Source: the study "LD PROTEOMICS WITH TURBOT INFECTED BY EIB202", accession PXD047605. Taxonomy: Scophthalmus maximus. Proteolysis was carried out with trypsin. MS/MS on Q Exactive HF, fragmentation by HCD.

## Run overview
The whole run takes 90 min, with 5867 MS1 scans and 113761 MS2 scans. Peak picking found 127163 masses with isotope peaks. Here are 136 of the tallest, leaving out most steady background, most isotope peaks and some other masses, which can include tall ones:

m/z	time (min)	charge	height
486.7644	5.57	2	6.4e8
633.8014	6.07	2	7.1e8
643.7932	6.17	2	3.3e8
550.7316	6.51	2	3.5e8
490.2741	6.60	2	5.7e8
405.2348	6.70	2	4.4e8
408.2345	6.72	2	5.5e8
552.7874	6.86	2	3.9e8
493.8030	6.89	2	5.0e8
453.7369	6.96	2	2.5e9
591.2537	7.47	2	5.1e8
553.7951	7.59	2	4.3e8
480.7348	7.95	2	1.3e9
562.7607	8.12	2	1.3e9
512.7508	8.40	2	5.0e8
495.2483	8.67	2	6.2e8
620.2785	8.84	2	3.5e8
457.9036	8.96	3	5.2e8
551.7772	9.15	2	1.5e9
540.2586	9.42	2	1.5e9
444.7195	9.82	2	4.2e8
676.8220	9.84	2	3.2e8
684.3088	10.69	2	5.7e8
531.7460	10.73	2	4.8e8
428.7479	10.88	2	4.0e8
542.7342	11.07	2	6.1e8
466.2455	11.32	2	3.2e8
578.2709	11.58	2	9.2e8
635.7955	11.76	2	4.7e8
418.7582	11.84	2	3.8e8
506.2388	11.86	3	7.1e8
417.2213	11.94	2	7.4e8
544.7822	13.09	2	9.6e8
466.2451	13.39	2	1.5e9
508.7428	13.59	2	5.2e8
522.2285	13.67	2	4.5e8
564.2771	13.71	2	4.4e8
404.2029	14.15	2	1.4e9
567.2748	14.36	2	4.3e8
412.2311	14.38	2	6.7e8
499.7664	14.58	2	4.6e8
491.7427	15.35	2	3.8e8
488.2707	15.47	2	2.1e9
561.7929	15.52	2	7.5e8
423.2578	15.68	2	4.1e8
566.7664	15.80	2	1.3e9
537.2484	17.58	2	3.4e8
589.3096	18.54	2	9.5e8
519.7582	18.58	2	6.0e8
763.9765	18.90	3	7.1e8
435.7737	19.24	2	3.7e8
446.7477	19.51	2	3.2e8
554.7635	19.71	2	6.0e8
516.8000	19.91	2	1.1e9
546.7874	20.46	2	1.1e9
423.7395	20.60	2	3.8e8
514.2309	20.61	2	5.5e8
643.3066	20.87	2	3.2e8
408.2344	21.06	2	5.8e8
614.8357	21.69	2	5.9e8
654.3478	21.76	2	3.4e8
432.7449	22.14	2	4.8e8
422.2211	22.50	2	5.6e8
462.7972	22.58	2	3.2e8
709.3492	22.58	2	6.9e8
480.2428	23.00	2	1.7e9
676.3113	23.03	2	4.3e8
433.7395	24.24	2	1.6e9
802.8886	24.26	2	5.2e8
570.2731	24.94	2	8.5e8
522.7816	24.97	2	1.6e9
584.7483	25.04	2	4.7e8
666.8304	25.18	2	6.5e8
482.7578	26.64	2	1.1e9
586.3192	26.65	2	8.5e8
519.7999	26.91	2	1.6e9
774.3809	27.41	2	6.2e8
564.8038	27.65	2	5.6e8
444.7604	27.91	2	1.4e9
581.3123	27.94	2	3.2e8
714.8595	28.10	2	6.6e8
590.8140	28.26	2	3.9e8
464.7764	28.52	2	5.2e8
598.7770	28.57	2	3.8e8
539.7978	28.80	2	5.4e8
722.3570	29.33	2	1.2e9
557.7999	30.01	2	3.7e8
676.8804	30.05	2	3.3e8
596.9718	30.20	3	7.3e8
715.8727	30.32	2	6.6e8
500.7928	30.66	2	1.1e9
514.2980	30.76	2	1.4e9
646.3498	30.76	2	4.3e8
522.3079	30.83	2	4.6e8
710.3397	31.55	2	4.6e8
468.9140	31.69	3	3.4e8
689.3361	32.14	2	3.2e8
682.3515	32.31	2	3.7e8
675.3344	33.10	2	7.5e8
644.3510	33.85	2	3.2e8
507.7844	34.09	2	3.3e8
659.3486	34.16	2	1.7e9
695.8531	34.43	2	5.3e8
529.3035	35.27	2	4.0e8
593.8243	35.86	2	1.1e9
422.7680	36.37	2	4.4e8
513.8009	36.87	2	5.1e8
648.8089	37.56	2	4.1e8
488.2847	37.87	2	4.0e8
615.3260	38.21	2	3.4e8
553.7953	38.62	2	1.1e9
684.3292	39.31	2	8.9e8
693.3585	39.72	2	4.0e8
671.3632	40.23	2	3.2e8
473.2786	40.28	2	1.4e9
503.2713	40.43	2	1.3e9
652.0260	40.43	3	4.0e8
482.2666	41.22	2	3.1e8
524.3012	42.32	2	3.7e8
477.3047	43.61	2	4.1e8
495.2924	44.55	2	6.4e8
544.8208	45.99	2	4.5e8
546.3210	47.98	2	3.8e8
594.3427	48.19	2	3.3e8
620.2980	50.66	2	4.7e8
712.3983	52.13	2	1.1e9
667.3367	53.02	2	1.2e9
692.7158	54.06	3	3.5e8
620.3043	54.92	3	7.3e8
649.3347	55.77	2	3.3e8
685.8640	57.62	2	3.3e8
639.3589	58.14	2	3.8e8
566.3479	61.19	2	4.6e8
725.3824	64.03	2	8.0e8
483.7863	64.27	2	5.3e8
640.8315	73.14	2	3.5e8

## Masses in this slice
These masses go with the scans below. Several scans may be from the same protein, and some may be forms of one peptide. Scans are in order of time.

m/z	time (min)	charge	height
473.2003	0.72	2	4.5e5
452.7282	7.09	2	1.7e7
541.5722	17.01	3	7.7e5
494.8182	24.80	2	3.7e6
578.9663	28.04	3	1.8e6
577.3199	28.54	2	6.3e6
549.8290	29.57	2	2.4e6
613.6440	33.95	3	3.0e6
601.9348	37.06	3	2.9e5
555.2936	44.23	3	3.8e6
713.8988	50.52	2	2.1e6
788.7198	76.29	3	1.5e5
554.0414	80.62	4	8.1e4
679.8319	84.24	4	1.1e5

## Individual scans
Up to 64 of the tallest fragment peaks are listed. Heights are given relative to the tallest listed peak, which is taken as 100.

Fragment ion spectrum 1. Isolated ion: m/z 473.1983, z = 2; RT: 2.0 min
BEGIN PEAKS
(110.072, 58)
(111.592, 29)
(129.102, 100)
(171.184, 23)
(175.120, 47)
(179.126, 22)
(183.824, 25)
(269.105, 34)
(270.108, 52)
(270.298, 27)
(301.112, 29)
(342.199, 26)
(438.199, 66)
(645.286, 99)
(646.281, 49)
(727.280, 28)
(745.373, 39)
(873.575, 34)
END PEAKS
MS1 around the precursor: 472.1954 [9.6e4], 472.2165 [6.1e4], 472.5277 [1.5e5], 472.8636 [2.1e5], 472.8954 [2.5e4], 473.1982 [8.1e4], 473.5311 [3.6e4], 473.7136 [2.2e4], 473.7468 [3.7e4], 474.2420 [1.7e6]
Candidates, best first: unassigned

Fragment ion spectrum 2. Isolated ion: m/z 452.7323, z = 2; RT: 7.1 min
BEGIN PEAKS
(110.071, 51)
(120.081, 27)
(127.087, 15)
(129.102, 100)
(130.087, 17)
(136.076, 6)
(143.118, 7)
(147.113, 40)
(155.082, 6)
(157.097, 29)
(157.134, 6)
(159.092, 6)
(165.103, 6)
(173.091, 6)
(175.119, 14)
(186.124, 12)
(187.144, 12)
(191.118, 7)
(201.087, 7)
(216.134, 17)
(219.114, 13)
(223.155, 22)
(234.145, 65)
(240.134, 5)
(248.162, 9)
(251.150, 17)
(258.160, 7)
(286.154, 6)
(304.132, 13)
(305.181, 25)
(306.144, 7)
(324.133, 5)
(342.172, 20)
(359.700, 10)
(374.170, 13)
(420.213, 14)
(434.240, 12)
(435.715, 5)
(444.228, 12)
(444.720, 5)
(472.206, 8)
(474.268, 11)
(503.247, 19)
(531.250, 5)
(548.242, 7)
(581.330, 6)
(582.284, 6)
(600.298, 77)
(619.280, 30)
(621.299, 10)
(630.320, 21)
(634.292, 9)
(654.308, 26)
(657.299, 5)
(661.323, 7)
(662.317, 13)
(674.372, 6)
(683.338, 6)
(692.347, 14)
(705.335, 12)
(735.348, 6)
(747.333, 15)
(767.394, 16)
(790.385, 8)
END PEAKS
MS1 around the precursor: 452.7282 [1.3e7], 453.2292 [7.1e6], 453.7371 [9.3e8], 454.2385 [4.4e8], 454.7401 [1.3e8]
Candidates, best first:
  HLFSDGTK, secure, 99%
Source protein: Ubiquitin-activating enzyme E1 (uba7, A0A2U9BFH2)
Peak labels: {"imm(H)": 110.07, "imm(F)": 120.08, "y1-H2O": 129.10, "y1-NH3": 130.09, "y1": 147.11, "a2": 223.16, "y2": 248.16, "b2": 251.15, "y3": 305.18, "y4": 420.21, "y6": 654.31, "b6": 657.30, "y7": 767.39}
Another precursor seems to contribute: GVM(+15.99)PPGSDK, charge 2, m/z 452.22; its peaks: b2 157.10, b3 304.13, y5 503.25, y6 600.30, y7 747.33

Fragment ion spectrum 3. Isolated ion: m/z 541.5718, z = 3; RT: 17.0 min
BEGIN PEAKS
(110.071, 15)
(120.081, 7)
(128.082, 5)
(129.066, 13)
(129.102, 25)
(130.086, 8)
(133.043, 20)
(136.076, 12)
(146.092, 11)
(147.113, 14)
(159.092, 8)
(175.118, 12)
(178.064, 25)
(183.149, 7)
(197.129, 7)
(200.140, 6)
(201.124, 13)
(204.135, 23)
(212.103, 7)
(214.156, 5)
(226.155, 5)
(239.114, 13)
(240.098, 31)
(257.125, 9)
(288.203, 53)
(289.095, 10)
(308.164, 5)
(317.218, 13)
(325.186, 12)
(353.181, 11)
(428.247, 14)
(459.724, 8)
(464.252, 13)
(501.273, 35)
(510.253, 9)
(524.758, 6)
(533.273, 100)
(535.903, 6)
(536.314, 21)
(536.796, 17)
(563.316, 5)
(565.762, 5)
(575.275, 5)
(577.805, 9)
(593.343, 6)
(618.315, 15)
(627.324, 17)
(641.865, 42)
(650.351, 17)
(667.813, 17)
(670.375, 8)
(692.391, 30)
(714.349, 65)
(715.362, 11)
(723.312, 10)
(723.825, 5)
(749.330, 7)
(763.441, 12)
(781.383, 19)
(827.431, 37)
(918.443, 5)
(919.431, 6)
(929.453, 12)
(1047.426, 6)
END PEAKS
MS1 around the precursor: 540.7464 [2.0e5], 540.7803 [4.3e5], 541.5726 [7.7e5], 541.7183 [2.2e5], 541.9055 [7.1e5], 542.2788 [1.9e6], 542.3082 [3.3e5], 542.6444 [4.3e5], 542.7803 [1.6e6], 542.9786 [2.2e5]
Candidates, best first:
  C(+57.02)QWETHYNTDIR, secure, 99%
Source protein: Ubiquitin-activating enzyme E1 (uba7, A0A2U9BFH2)
Peak labels: {"imm(H)": 110.07, "a1": 133.04, "imm(Y)": 136.08, "imm(W)": 159.09, "y1": 175.12, "y2": 288.20, "b2": 289.10, "y7^2": 459.72, "y8^2": 510.25, "prec-NH3^3": 535.90, "y9-H2O^2": 565.76, "y5": 618.32, "y10^2": 667.81, "y11-NH3^2": 723.31, "y6": 781.38, "y7": 918.44}
Another precursor seems to contribute: QQISYM(+15.99)IGK, charge 2, m/z 542.28; its peaks: y1 147.11, y2 204.14, b2 257.13, y3 317.22, y4 464.25, y6 714.35, y7 827.43

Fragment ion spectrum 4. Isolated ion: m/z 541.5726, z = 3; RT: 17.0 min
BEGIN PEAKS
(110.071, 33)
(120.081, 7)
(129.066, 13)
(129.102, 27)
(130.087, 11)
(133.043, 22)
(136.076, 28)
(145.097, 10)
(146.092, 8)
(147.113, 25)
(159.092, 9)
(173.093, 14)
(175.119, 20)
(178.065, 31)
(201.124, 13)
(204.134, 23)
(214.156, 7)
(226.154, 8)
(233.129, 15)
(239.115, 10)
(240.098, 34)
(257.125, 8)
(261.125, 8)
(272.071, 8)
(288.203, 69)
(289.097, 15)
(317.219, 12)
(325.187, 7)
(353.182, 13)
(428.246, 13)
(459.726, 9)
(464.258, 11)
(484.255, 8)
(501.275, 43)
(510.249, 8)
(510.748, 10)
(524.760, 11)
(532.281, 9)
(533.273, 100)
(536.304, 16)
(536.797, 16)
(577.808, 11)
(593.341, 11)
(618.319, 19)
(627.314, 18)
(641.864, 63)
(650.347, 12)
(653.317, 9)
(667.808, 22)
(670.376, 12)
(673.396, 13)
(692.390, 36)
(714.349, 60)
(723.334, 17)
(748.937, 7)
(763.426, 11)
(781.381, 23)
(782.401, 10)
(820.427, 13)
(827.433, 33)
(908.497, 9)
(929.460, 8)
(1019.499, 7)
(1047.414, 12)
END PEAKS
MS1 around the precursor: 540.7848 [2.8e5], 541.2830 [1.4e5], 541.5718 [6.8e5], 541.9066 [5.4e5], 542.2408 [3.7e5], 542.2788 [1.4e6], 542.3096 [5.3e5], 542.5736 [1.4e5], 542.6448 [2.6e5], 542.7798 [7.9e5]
The same precursor as scan 3 and at about the same time. Shared peaks include scan 3's b2, y1, y2, y5, y6, y7^2, y8^2 and y10^2.
Candidates, best first:
  C(+57.02)QWETHYNTDIR, secure, 99%
Source protein: Ubiquitin-activating enzyme E1 (uba7, A0A2U9BFH2)
Peak labels: {"imm(H)": 110.07, "a1": 133.04, "imm(Y)": 136.08, "imm(W)": 159.09, "y1": 175.12, "b2-NH3": 272.07, "y2": 288.20, "b2": 289.10, "y7^2": 459.73, "y8^2": 510.25, "y8^2 M+1": 510.75, "y5": 618.32, "y10^2": 667.81, "y11-NH3^2": 723.33, "y6": 781.38, "y8": 1019.50}
Another precursor seems to contribute: QQISYM(+15.99)IGK, charge 2, m/z 542.28; its peaks: y1 147.11, y2 204.13, b2 257.13, y3 317.22, y5 627.31, y6 714.35, y7 827.43

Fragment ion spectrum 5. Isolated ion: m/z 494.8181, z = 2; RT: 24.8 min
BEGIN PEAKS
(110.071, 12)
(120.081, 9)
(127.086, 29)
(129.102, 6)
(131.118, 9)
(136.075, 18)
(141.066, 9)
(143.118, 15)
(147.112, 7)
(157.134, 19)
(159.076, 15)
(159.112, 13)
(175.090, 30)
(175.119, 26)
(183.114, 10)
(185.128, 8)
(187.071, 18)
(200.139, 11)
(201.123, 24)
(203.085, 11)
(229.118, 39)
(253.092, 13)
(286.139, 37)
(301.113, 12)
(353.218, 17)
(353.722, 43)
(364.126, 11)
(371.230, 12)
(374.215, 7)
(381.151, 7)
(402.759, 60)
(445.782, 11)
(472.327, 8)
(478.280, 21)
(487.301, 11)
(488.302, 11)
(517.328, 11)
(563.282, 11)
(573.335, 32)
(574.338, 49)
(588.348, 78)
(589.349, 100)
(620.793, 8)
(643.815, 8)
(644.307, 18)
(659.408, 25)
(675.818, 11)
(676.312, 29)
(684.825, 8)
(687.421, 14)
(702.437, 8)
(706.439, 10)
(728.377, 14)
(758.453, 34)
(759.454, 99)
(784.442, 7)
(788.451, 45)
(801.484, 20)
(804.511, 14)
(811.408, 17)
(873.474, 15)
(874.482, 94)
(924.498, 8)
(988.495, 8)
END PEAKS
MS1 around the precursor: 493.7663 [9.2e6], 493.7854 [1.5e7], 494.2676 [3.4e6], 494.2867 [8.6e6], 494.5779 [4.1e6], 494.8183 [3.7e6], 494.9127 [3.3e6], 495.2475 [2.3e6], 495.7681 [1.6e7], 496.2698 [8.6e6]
Candidates, best first:
  LAGFKALLR, outside chance, 25%
  none of these, favoured, 75%
Source protein: MBT domain-containing protein 1-like (F2P81_021903, A0A6A4S0Q9), if the peptide is right
Peak labels: {"imm(F)": 120.08, "a2": 157.13, "y1": 175.12, "b2": 185.13, "y7^2": 402.76, "y4": 472.33, "b6": 588.35, "y7": 804.51}
Another precursor seems to contribute: IDGITIQAR, charge 2, m/z 493.78; its peaks: b2 229.12, b3 286.14, y3 374.22, y4 487.30, y7 758.45, y8 873.47

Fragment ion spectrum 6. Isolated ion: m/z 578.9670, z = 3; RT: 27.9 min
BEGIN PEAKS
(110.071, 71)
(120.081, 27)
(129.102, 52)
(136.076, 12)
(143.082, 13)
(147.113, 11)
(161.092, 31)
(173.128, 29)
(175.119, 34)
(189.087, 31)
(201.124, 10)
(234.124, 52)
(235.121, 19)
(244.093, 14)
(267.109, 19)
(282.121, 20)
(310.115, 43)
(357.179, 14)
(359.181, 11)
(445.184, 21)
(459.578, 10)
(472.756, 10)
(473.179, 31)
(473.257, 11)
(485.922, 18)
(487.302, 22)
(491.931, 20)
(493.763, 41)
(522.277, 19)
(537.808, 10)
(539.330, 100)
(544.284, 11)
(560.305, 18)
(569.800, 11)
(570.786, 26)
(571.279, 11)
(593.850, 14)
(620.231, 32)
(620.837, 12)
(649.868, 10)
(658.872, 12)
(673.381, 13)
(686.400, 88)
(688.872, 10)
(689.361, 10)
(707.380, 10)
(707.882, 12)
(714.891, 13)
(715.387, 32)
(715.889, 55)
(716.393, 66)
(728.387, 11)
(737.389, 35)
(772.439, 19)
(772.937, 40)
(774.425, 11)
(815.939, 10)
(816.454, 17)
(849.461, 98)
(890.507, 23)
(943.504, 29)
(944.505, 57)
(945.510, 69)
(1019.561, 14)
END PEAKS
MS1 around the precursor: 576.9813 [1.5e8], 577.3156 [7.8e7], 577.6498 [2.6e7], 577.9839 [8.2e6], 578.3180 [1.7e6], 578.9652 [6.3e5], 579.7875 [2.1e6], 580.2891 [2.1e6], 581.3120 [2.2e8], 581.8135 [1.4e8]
Candidates, best first:
  NFPHSIQHTLQWAR, probable, 90%
Source protein: Ubiquitin-activating enzyme E1 (uba7, A0A2U9BFH2)
Peak labels: {"imm(H)": 110.07, "imm(F)": 120.08, "y1": 175.12, "a2": 234.12, "y11^3": 459.58, "y12^3": 491.93, "y4": 560.31, "y5": 673.38, "y11^2": 688.87, "y12-H2O^2": 728.39, "y12^2": 737.39, "y6": 774.43}

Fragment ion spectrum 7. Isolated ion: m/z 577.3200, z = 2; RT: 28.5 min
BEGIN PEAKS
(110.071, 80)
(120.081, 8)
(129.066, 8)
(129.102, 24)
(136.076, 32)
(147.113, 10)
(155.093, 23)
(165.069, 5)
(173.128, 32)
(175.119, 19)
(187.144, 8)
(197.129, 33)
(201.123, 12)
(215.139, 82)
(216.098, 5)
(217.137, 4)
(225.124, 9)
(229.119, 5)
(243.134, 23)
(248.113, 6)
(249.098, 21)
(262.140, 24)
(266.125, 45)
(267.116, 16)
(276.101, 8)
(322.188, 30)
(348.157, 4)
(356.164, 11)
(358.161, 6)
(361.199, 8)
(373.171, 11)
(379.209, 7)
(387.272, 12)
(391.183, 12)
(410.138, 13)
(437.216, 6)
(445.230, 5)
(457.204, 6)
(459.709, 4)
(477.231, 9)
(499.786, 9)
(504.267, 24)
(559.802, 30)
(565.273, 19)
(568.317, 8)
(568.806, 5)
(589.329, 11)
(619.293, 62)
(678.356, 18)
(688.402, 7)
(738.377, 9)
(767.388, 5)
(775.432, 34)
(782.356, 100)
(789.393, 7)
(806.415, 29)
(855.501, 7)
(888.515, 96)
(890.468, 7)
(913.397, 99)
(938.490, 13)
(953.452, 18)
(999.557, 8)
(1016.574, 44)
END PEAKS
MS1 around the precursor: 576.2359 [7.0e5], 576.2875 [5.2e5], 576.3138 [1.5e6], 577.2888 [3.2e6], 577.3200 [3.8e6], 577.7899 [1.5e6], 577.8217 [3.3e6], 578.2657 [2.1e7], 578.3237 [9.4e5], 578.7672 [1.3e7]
Candidates, best first:
  HQLSVSDLVR, secure, 99%
Source protein: Ubiquitin-activating enzyme E1 (uba7, A0A2U9BFH2)
Peak labels: {"imm(H)": 110.07, "y1": 175.12, "b2-H2O": 248.11, "b2-NH3": 249.10, "b2": 266.13, "b3-H2O": 361.20, "b3": 379.21, "y3": 387.27, "y9-H2O^2": 499.79, "prec-H2O^2": 568.32, "prec-NH3^2": 568.81, "y5": 589.33, "y6": 688.40, "y7": 775.43, "y8": 888.52, "y9": 1016.57}
Another precursor seems to contribute: SLM(+15.99)QLQDFR, charge 2, m/z 577.29; its peaks: b2 201.12, y2 322.19, b3 348.16, y3 437.22, y4 565.27, y5 678.36, y6 806.42, y7 953.45

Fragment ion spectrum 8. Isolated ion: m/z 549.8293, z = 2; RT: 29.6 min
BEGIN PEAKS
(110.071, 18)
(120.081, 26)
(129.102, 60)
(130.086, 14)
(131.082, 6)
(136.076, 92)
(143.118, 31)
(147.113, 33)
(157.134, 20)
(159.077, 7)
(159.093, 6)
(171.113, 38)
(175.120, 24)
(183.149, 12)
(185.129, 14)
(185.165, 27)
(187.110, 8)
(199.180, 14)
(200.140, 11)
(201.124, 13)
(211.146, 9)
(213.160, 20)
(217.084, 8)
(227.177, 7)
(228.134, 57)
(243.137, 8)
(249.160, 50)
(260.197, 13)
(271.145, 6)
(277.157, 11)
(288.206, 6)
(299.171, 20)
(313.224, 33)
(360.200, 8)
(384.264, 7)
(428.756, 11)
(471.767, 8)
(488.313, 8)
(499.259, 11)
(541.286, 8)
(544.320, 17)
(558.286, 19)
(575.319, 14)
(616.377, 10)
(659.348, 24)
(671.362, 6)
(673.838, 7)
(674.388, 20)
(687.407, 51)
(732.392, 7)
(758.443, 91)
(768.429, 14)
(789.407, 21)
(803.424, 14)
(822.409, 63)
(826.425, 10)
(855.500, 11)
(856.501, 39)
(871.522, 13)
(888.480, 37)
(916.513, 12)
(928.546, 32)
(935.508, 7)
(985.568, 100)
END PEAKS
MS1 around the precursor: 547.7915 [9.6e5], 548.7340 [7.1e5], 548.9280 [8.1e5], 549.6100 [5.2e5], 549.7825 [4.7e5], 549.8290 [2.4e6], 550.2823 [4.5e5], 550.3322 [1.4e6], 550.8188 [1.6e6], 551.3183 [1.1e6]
Candidates, best first:
  IGGLAAQEVIK, secure, 99%
Source protein: Ubiquitin-activating enzyme E1 (uba7, A0A2U9BFH2)
Peak labels: {"y1-H2O": 129.10, "y1-NH3": 130.09, "a2": 143.12, "y1": 147.11, "b2": 171.11, "a3": 200.14, "b3": 228.13, "y2": 260.20, "internal GGLA": 299.17, "y4": 488.31, "y6": 687.41, "y7": 758.44, "y8": 871.52, "y9": 928.55, "y10": 985.57}

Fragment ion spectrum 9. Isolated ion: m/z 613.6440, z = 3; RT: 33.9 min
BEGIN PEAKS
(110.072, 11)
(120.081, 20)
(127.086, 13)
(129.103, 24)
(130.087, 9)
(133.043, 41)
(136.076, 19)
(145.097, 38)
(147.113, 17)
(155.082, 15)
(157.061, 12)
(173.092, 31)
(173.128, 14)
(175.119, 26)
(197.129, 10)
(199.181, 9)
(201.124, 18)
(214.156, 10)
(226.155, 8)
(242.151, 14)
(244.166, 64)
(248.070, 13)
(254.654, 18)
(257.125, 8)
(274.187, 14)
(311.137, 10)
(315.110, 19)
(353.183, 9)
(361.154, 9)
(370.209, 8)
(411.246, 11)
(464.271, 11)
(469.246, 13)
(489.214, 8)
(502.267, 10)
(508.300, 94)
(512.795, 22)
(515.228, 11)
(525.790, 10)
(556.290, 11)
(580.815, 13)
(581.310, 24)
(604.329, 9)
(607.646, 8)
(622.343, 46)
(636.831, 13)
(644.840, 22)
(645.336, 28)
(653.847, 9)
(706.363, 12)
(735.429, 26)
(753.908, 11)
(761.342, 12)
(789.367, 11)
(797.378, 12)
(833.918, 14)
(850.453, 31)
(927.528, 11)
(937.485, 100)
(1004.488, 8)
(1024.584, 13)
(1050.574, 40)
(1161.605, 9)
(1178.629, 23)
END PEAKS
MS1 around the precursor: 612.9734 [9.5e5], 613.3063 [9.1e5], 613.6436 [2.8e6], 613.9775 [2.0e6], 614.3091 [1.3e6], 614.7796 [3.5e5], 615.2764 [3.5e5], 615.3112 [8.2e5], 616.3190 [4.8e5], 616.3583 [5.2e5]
Candidates, best first:
  ATC(+57.02)SLQQLSDLNPHVR, secure, 99%
Source protein: Ubiquitin-activating enzyme E1 (uba7, A0A2U9BFH2)
Peak labels: {"imm(H)": 110.07, "imm(C(cam))": 133.04, "a2": 145.10, "b2-H2O": 155.08, "b2": 173.09, "internal SL-CO": 173.13, "y1": 175.12, "internal SL": 201.12, "internal LQ-CO": 214.16, "internal LQ": 242.15, "internal C(+57.02)S": 248.07, "y4^2": 254.65, "internal QQ": 257.13, "y2": 274.19, "b3-H2O": 315.11, "internal C(+57.02)SL": 361.15, "internal LQQ": 370.21, "y3": 411.25, "y8^2": 469.25, "internal C(+57.02)SLQ": 489.21, "y4": 508.30, "b5-H2O": 515.23, "y9^2": 525.79, "y10-H2O^2": 580.82, "y10-NH3^2": 581.31, "prec-H2O^3": 607.65, "y5": 622.34, "y11-H2O^2": 644.84, "y11-NH3^2": 645.34, "y11^2": 653.85, "y6": 735.43, "y13^2": 753.91, "y14^2": 833.92, "y7": 850.45, "y8": 937.49, "y9": 1050.57, "y10-NH3": 1161.61, "y10": 1178.63}

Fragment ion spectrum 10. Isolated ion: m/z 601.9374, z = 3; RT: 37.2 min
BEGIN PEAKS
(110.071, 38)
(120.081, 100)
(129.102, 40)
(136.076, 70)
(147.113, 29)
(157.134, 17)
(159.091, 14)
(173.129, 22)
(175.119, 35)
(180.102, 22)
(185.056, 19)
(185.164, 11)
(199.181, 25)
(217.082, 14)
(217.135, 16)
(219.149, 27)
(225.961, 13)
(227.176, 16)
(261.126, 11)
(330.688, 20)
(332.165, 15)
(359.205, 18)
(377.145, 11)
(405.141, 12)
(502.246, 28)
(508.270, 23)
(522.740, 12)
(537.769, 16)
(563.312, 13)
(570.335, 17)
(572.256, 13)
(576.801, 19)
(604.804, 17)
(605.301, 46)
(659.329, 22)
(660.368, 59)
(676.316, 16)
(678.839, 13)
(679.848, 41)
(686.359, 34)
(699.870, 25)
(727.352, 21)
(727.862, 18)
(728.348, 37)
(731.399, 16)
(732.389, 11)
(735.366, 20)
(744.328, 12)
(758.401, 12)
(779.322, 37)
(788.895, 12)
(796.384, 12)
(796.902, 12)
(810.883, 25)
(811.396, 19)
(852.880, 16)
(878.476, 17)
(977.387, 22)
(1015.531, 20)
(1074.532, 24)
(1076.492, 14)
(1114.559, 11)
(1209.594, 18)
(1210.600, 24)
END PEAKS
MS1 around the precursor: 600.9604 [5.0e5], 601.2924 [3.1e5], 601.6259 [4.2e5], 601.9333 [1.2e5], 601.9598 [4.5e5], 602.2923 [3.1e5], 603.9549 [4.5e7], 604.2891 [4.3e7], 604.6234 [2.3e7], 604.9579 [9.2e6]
Candidates, best first: unassigned

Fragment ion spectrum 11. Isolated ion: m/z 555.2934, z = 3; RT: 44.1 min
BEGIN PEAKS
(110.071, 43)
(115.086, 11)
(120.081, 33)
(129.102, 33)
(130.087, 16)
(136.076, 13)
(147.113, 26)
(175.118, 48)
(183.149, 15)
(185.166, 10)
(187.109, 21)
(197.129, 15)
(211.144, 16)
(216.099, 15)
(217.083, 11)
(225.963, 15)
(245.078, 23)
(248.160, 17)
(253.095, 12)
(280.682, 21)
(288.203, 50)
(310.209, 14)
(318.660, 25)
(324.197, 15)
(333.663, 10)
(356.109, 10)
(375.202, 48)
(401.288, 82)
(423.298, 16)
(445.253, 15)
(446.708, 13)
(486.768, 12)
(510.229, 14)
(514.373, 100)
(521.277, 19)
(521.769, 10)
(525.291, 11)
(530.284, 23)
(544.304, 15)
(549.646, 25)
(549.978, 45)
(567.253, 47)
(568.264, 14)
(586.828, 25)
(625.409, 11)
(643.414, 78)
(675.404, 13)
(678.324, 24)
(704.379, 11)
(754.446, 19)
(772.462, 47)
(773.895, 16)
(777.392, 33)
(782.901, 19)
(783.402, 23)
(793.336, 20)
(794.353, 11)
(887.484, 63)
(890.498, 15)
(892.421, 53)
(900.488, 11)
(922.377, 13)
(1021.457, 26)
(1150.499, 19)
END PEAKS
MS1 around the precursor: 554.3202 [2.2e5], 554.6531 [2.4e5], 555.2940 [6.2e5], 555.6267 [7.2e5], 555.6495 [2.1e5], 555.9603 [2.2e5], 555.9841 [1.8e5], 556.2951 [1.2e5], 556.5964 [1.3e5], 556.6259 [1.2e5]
Candidates, best first:
  VSAHDGPLDEELLLR, secure, 99%
Source protein: Ubiquitin-activating enzyme E1 (uba7, A0A2U9BFH2)
Peak labels: {"imm(H)": 110.07, "y1": 175.12, "internal PL-CO": 183.15, "b2": 187.11, "internal PL": 211.14, "internal DE-CO": 217.08, "internal DE": 245.08, "internal HD": 253.10, "y2": 288.20, "y3": 401.29, "b9^2": 446.71, "b5": 510.23, "y4": 514.37, "b6": 567.25, "y5-H2O": 625.41, "y5": 643.41, "y6-H2O": 754.45, "y6": 772.46, "y14-H2O^2": 773.90, "b8": 777.39, "y14^2": 782.90, "y14^2 M+1": 783.40, "y7": 887.48, "b9": 892.42, "b10": 1021.46, "b11": 1150.50}

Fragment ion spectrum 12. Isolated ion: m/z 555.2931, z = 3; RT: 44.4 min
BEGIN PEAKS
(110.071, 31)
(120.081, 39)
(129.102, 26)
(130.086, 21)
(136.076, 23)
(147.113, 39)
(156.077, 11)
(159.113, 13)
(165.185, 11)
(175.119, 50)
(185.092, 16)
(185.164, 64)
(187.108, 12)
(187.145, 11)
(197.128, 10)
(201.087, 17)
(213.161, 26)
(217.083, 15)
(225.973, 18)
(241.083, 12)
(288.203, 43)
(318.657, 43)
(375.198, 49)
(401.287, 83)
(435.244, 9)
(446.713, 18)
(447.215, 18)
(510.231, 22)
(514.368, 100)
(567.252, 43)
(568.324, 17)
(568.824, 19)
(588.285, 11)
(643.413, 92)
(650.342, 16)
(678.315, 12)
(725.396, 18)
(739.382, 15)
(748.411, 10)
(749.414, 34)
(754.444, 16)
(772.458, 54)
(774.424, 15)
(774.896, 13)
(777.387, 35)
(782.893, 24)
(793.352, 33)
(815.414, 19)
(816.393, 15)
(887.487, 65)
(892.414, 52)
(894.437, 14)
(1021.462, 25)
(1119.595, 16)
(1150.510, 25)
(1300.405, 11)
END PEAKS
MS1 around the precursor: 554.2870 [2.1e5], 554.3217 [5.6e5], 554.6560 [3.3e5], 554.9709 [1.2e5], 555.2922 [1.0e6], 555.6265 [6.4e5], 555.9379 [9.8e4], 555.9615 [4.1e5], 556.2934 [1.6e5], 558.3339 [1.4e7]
Same precursor as scan 11 and at about the same time. Recurring here: that scan's y1, y2, y3, y4, y5, y6, y7 and y14^2.
Candidates, best first:
  VSAHDGPLDEELLLR, secure, 99%
Source protein: Ubiquitin-activating enzyme E1 (uba7, A0A2U9BFH2)
Peak labels: {"imm(H)": 110.07, "a2": 159.11, "y1": 175.12, "b2": 187.11, "y2": 288.20, "y3": 401.29, "y7-H2O^2": 435.24, "b9^2": 446.71, "b9^2 M+1": 447.22, "b5": 510.23, "y4": 514.37, "b6": 567.25, "y10-H2O^2": 568.82, "y5": 643.41, "y13^2": 739.38, "y6-H2O": 754.44, "y6": 772.46, "b8": 777.39, "y14^2": 782.89, "y7": 887.49, "b9": 892.41, "b10": 1021.46, "b11": 1150.51}

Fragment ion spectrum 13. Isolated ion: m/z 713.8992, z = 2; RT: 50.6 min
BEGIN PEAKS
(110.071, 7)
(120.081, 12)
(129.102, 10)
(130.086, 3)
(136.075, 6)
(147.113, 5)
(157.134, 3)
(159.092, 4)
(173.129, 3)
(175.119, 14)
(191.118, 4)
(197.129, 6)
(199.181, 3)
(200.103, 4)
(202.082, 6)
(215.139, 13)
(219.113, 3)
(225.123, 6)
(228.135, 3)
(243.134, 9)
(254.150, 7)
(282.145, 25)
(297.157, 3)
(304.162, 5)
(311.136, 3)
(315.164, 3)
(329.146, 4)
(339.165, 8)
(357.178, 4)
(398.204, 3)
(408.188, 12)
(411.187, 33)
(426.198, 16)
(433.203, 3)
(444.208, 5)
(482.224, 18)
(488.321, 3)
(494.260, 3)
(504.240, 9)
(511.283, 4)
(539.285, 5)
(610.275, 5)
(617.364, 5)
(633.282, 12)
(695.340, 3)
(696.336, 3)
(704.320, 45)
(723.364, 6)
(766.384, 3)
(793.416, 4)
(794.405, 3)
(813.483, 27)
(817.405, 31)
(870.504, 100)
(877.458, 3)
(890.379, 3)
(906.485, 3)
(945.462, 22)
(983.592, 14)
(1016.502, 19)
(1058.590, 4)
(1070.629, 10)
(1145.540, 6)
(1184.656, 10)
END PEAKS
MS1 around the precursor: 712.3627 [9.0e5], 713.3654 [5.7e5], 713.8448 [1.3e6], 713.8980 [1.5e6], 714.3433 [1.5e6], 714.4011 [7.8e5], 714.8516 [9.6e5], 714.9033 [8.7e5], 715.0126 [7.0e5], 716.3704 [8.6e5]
Candidates, best first:
  ELNSIGPVELTVR, secure, 99%
Source protein: Ubiquitin-activating enzyme E1 (uba7, A0A2U9BFH2)
Peak labels: {"y1": 175.12, "a2": 215.14, "b2-H2O": 225.12, "b2": 243.13, "internal GPV": 254.15, "internal LNS-H2O": 297.16, "internal LNS": 315.16, "b3-H2O": 339.17, "b3": 357.18, "b4-H2O": 426.20, "b4": 444.21, "y4": 488.32, "b5-H2O": 539.29, "y5": 617.36, "b8-NH3": 793.42, "y7": 813.48, "y8": 870.50, "y9": 983.59, "y10": 1070.63, "y11": 1184.66}

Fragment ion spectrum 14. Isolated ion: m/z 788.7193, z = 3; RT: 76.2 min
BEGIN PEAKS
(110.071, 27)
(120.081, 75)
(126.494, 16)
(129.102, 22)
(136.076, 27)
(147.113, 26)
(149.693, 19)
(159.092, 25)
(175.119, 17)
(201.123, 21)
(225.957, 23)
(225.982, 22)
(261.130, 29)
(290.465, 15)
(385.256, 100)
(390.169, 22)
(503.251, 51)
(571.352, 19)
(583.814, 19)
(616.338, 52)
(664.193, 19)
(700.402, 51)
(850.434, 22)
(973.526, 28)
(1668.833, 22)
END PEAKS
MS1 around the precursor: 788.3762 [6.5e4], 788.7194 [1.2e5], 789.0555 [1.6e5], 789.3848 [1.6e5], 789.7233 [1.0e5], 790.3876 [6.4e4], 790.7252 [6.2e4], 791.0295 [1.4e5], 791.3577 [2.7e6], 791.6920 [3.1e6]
Candidates, best first:
  M(+15.99)LELIPSFAEDEC(+57.02)LESVPIR, probable, 90%
Source protein: Ubiquitin-activating enzyme E1 (uba7, A0A2U9BFH2)
Peak labels: {"imm(F)": 120.08, "y1": 175.12, "b2": 261.13, "y3": 385.26, "b3": 390.17, "b4": 503.25, "y5": 571.35, "b5": 616.34, "y6": 700.40, "y8": 973.53}

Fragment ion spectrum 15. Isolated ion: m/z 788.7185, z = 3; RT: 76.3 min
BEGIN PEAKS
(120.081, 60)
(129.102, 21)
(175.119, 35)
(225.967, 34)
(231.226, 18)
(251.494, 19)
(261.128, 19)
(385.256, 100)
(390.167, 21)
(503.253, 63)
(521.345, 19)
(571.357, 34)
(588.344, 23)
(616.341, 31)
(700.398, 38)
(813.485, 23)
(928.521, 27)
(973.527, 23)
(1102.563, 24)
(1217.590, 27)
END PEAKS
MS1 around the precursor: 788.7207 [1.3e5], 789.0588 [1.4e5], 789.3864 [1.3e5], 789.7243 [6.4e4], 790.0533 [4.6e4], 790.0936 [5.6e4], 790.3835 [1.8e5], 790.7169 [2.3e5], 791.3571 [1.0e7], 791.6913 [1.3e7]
Same precursor as scan 14 and at about the same time. Recurring here: that scan's b3, b4, b5, y1, y3, y5, y6 and y8.
Candidates, best first:
  M(+15.99)LELIPSFAEDEC(+57.02)LESVPIR, secure, 99%
Source protein: Ubiquitin-activating enzyme E1 (uba7, A0A2U9BFH2)
Peak labels: {"imm(F)": 120.08, "y1": 175.12, "b2": 261.13, "y3": 385.26, "b3": 390.17, "b4": 503.25, "y5": 571.36, "a5": 588.34, "b5": 616.34, "y6": 700.40, "y7": 813.49, "y8": 973.53, "y9": 1102.56, "y10": 1217.59}

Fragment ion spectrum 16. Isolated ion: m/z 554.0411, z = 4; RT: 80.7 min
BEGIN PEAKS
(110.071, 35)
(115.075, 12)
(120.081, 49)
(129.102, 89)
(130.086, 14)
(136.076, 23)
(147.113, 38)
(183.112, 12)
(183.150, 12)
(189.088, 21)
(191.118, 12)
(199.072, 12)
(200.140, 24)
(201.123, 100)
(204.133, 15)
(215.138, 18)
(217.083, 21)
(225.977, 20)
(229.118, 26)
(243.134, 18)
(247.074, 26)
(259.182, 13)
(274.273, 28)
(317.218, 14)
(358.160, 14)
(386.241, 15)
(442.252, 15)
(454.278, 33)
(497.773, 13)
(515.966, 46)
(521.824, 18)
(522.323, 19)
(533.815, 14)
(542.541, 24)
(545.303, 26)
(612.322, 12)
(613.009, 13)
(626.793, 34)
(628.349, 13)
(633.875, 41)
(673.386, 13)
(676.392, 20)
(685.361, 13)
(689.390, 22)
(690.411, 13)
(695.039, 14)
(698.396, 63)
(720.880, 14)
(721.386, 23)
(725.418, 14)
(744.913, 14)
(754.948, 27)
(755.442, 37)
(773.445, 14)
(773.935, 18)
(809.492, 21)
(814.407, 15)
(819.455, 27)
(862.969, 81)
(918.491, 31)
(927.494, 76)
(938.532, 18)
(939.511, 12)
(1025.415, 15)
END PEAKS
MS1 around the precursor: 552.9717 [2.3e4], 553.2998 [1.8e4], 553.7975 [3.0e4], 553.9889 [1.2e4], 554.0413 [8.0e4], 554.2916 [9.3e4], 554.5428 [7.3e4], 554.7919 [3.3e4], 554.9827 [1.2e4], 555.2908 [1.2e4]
Candidates, best first: unidentified

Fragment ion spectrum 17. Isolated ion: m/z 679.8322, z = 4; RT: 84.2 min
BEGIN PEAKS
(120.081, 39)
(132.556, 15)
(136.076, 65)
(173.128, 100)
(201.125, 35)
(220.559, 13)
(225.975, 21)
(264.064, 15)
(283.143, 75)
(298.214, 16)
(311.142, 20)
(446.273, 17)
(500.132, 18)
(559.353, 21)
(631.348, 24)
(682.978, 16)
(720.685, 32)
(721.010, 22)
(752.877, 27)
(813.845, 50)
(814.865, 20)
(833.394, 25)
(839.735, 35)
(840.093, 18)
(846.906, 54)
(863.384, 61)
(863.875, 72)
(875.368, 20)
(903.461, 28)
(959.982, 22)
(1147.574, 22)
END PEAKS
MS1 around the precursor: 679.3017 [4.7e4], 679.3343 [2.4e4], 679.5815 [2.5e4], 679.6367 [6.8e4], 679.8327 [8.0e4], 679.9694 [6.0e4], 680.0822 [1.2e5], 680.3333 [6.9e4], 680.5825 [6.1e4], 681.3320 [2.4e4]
Candidates, best first: unidentified

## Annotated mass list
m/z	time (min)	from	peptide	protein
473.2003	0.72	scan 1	unassigned	-
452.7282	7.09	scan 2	HLFSDGTK	uba7
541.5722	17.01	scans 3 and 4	C(+57.02)QWETHYNTDIR	uba7
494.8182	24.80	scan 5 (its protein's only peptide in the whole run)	LAGFKALLR (only a guess)	MBT domain-containing protein 1-like (A0A6A4S0Q9), if the peptide is right (rests on one peptide)
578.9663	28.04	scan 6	NFPHSIQHTLQWAR	uba7
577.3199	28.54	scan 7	HQLSVSDLVR	uba7
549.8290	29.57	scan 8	IGGLAAQEVIK	uba7
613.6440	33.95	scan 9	ATC(+57.02)SLQQLSDLNPHVR	uba7
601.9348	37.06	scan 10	unassigned	-
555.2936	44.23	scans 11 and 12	VSAHDGPLDEELLLR	uba7
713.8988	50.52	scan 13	ELNSIGPVELTVR	uba7
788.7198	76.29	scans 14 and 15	M(+15.99)LELIPSFAEDEC(+57.02)LESVPIR	uba7
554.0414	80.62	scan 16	unassigned	-
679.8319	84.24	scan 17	unassigned	-

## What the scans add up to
- Scans 2, 3, 4, 6, 7, 8, 9, 11, 12, 13, 14 and 15: 9 peptides of Ubiquitin-activating enzyme E1 (uba7, A0A2U9BFH2). These scans cover residues 82-112, 192-199, 210-222, 343-353, 578-591, 657-668, 955-964 and 977-996 of its 1000 residues.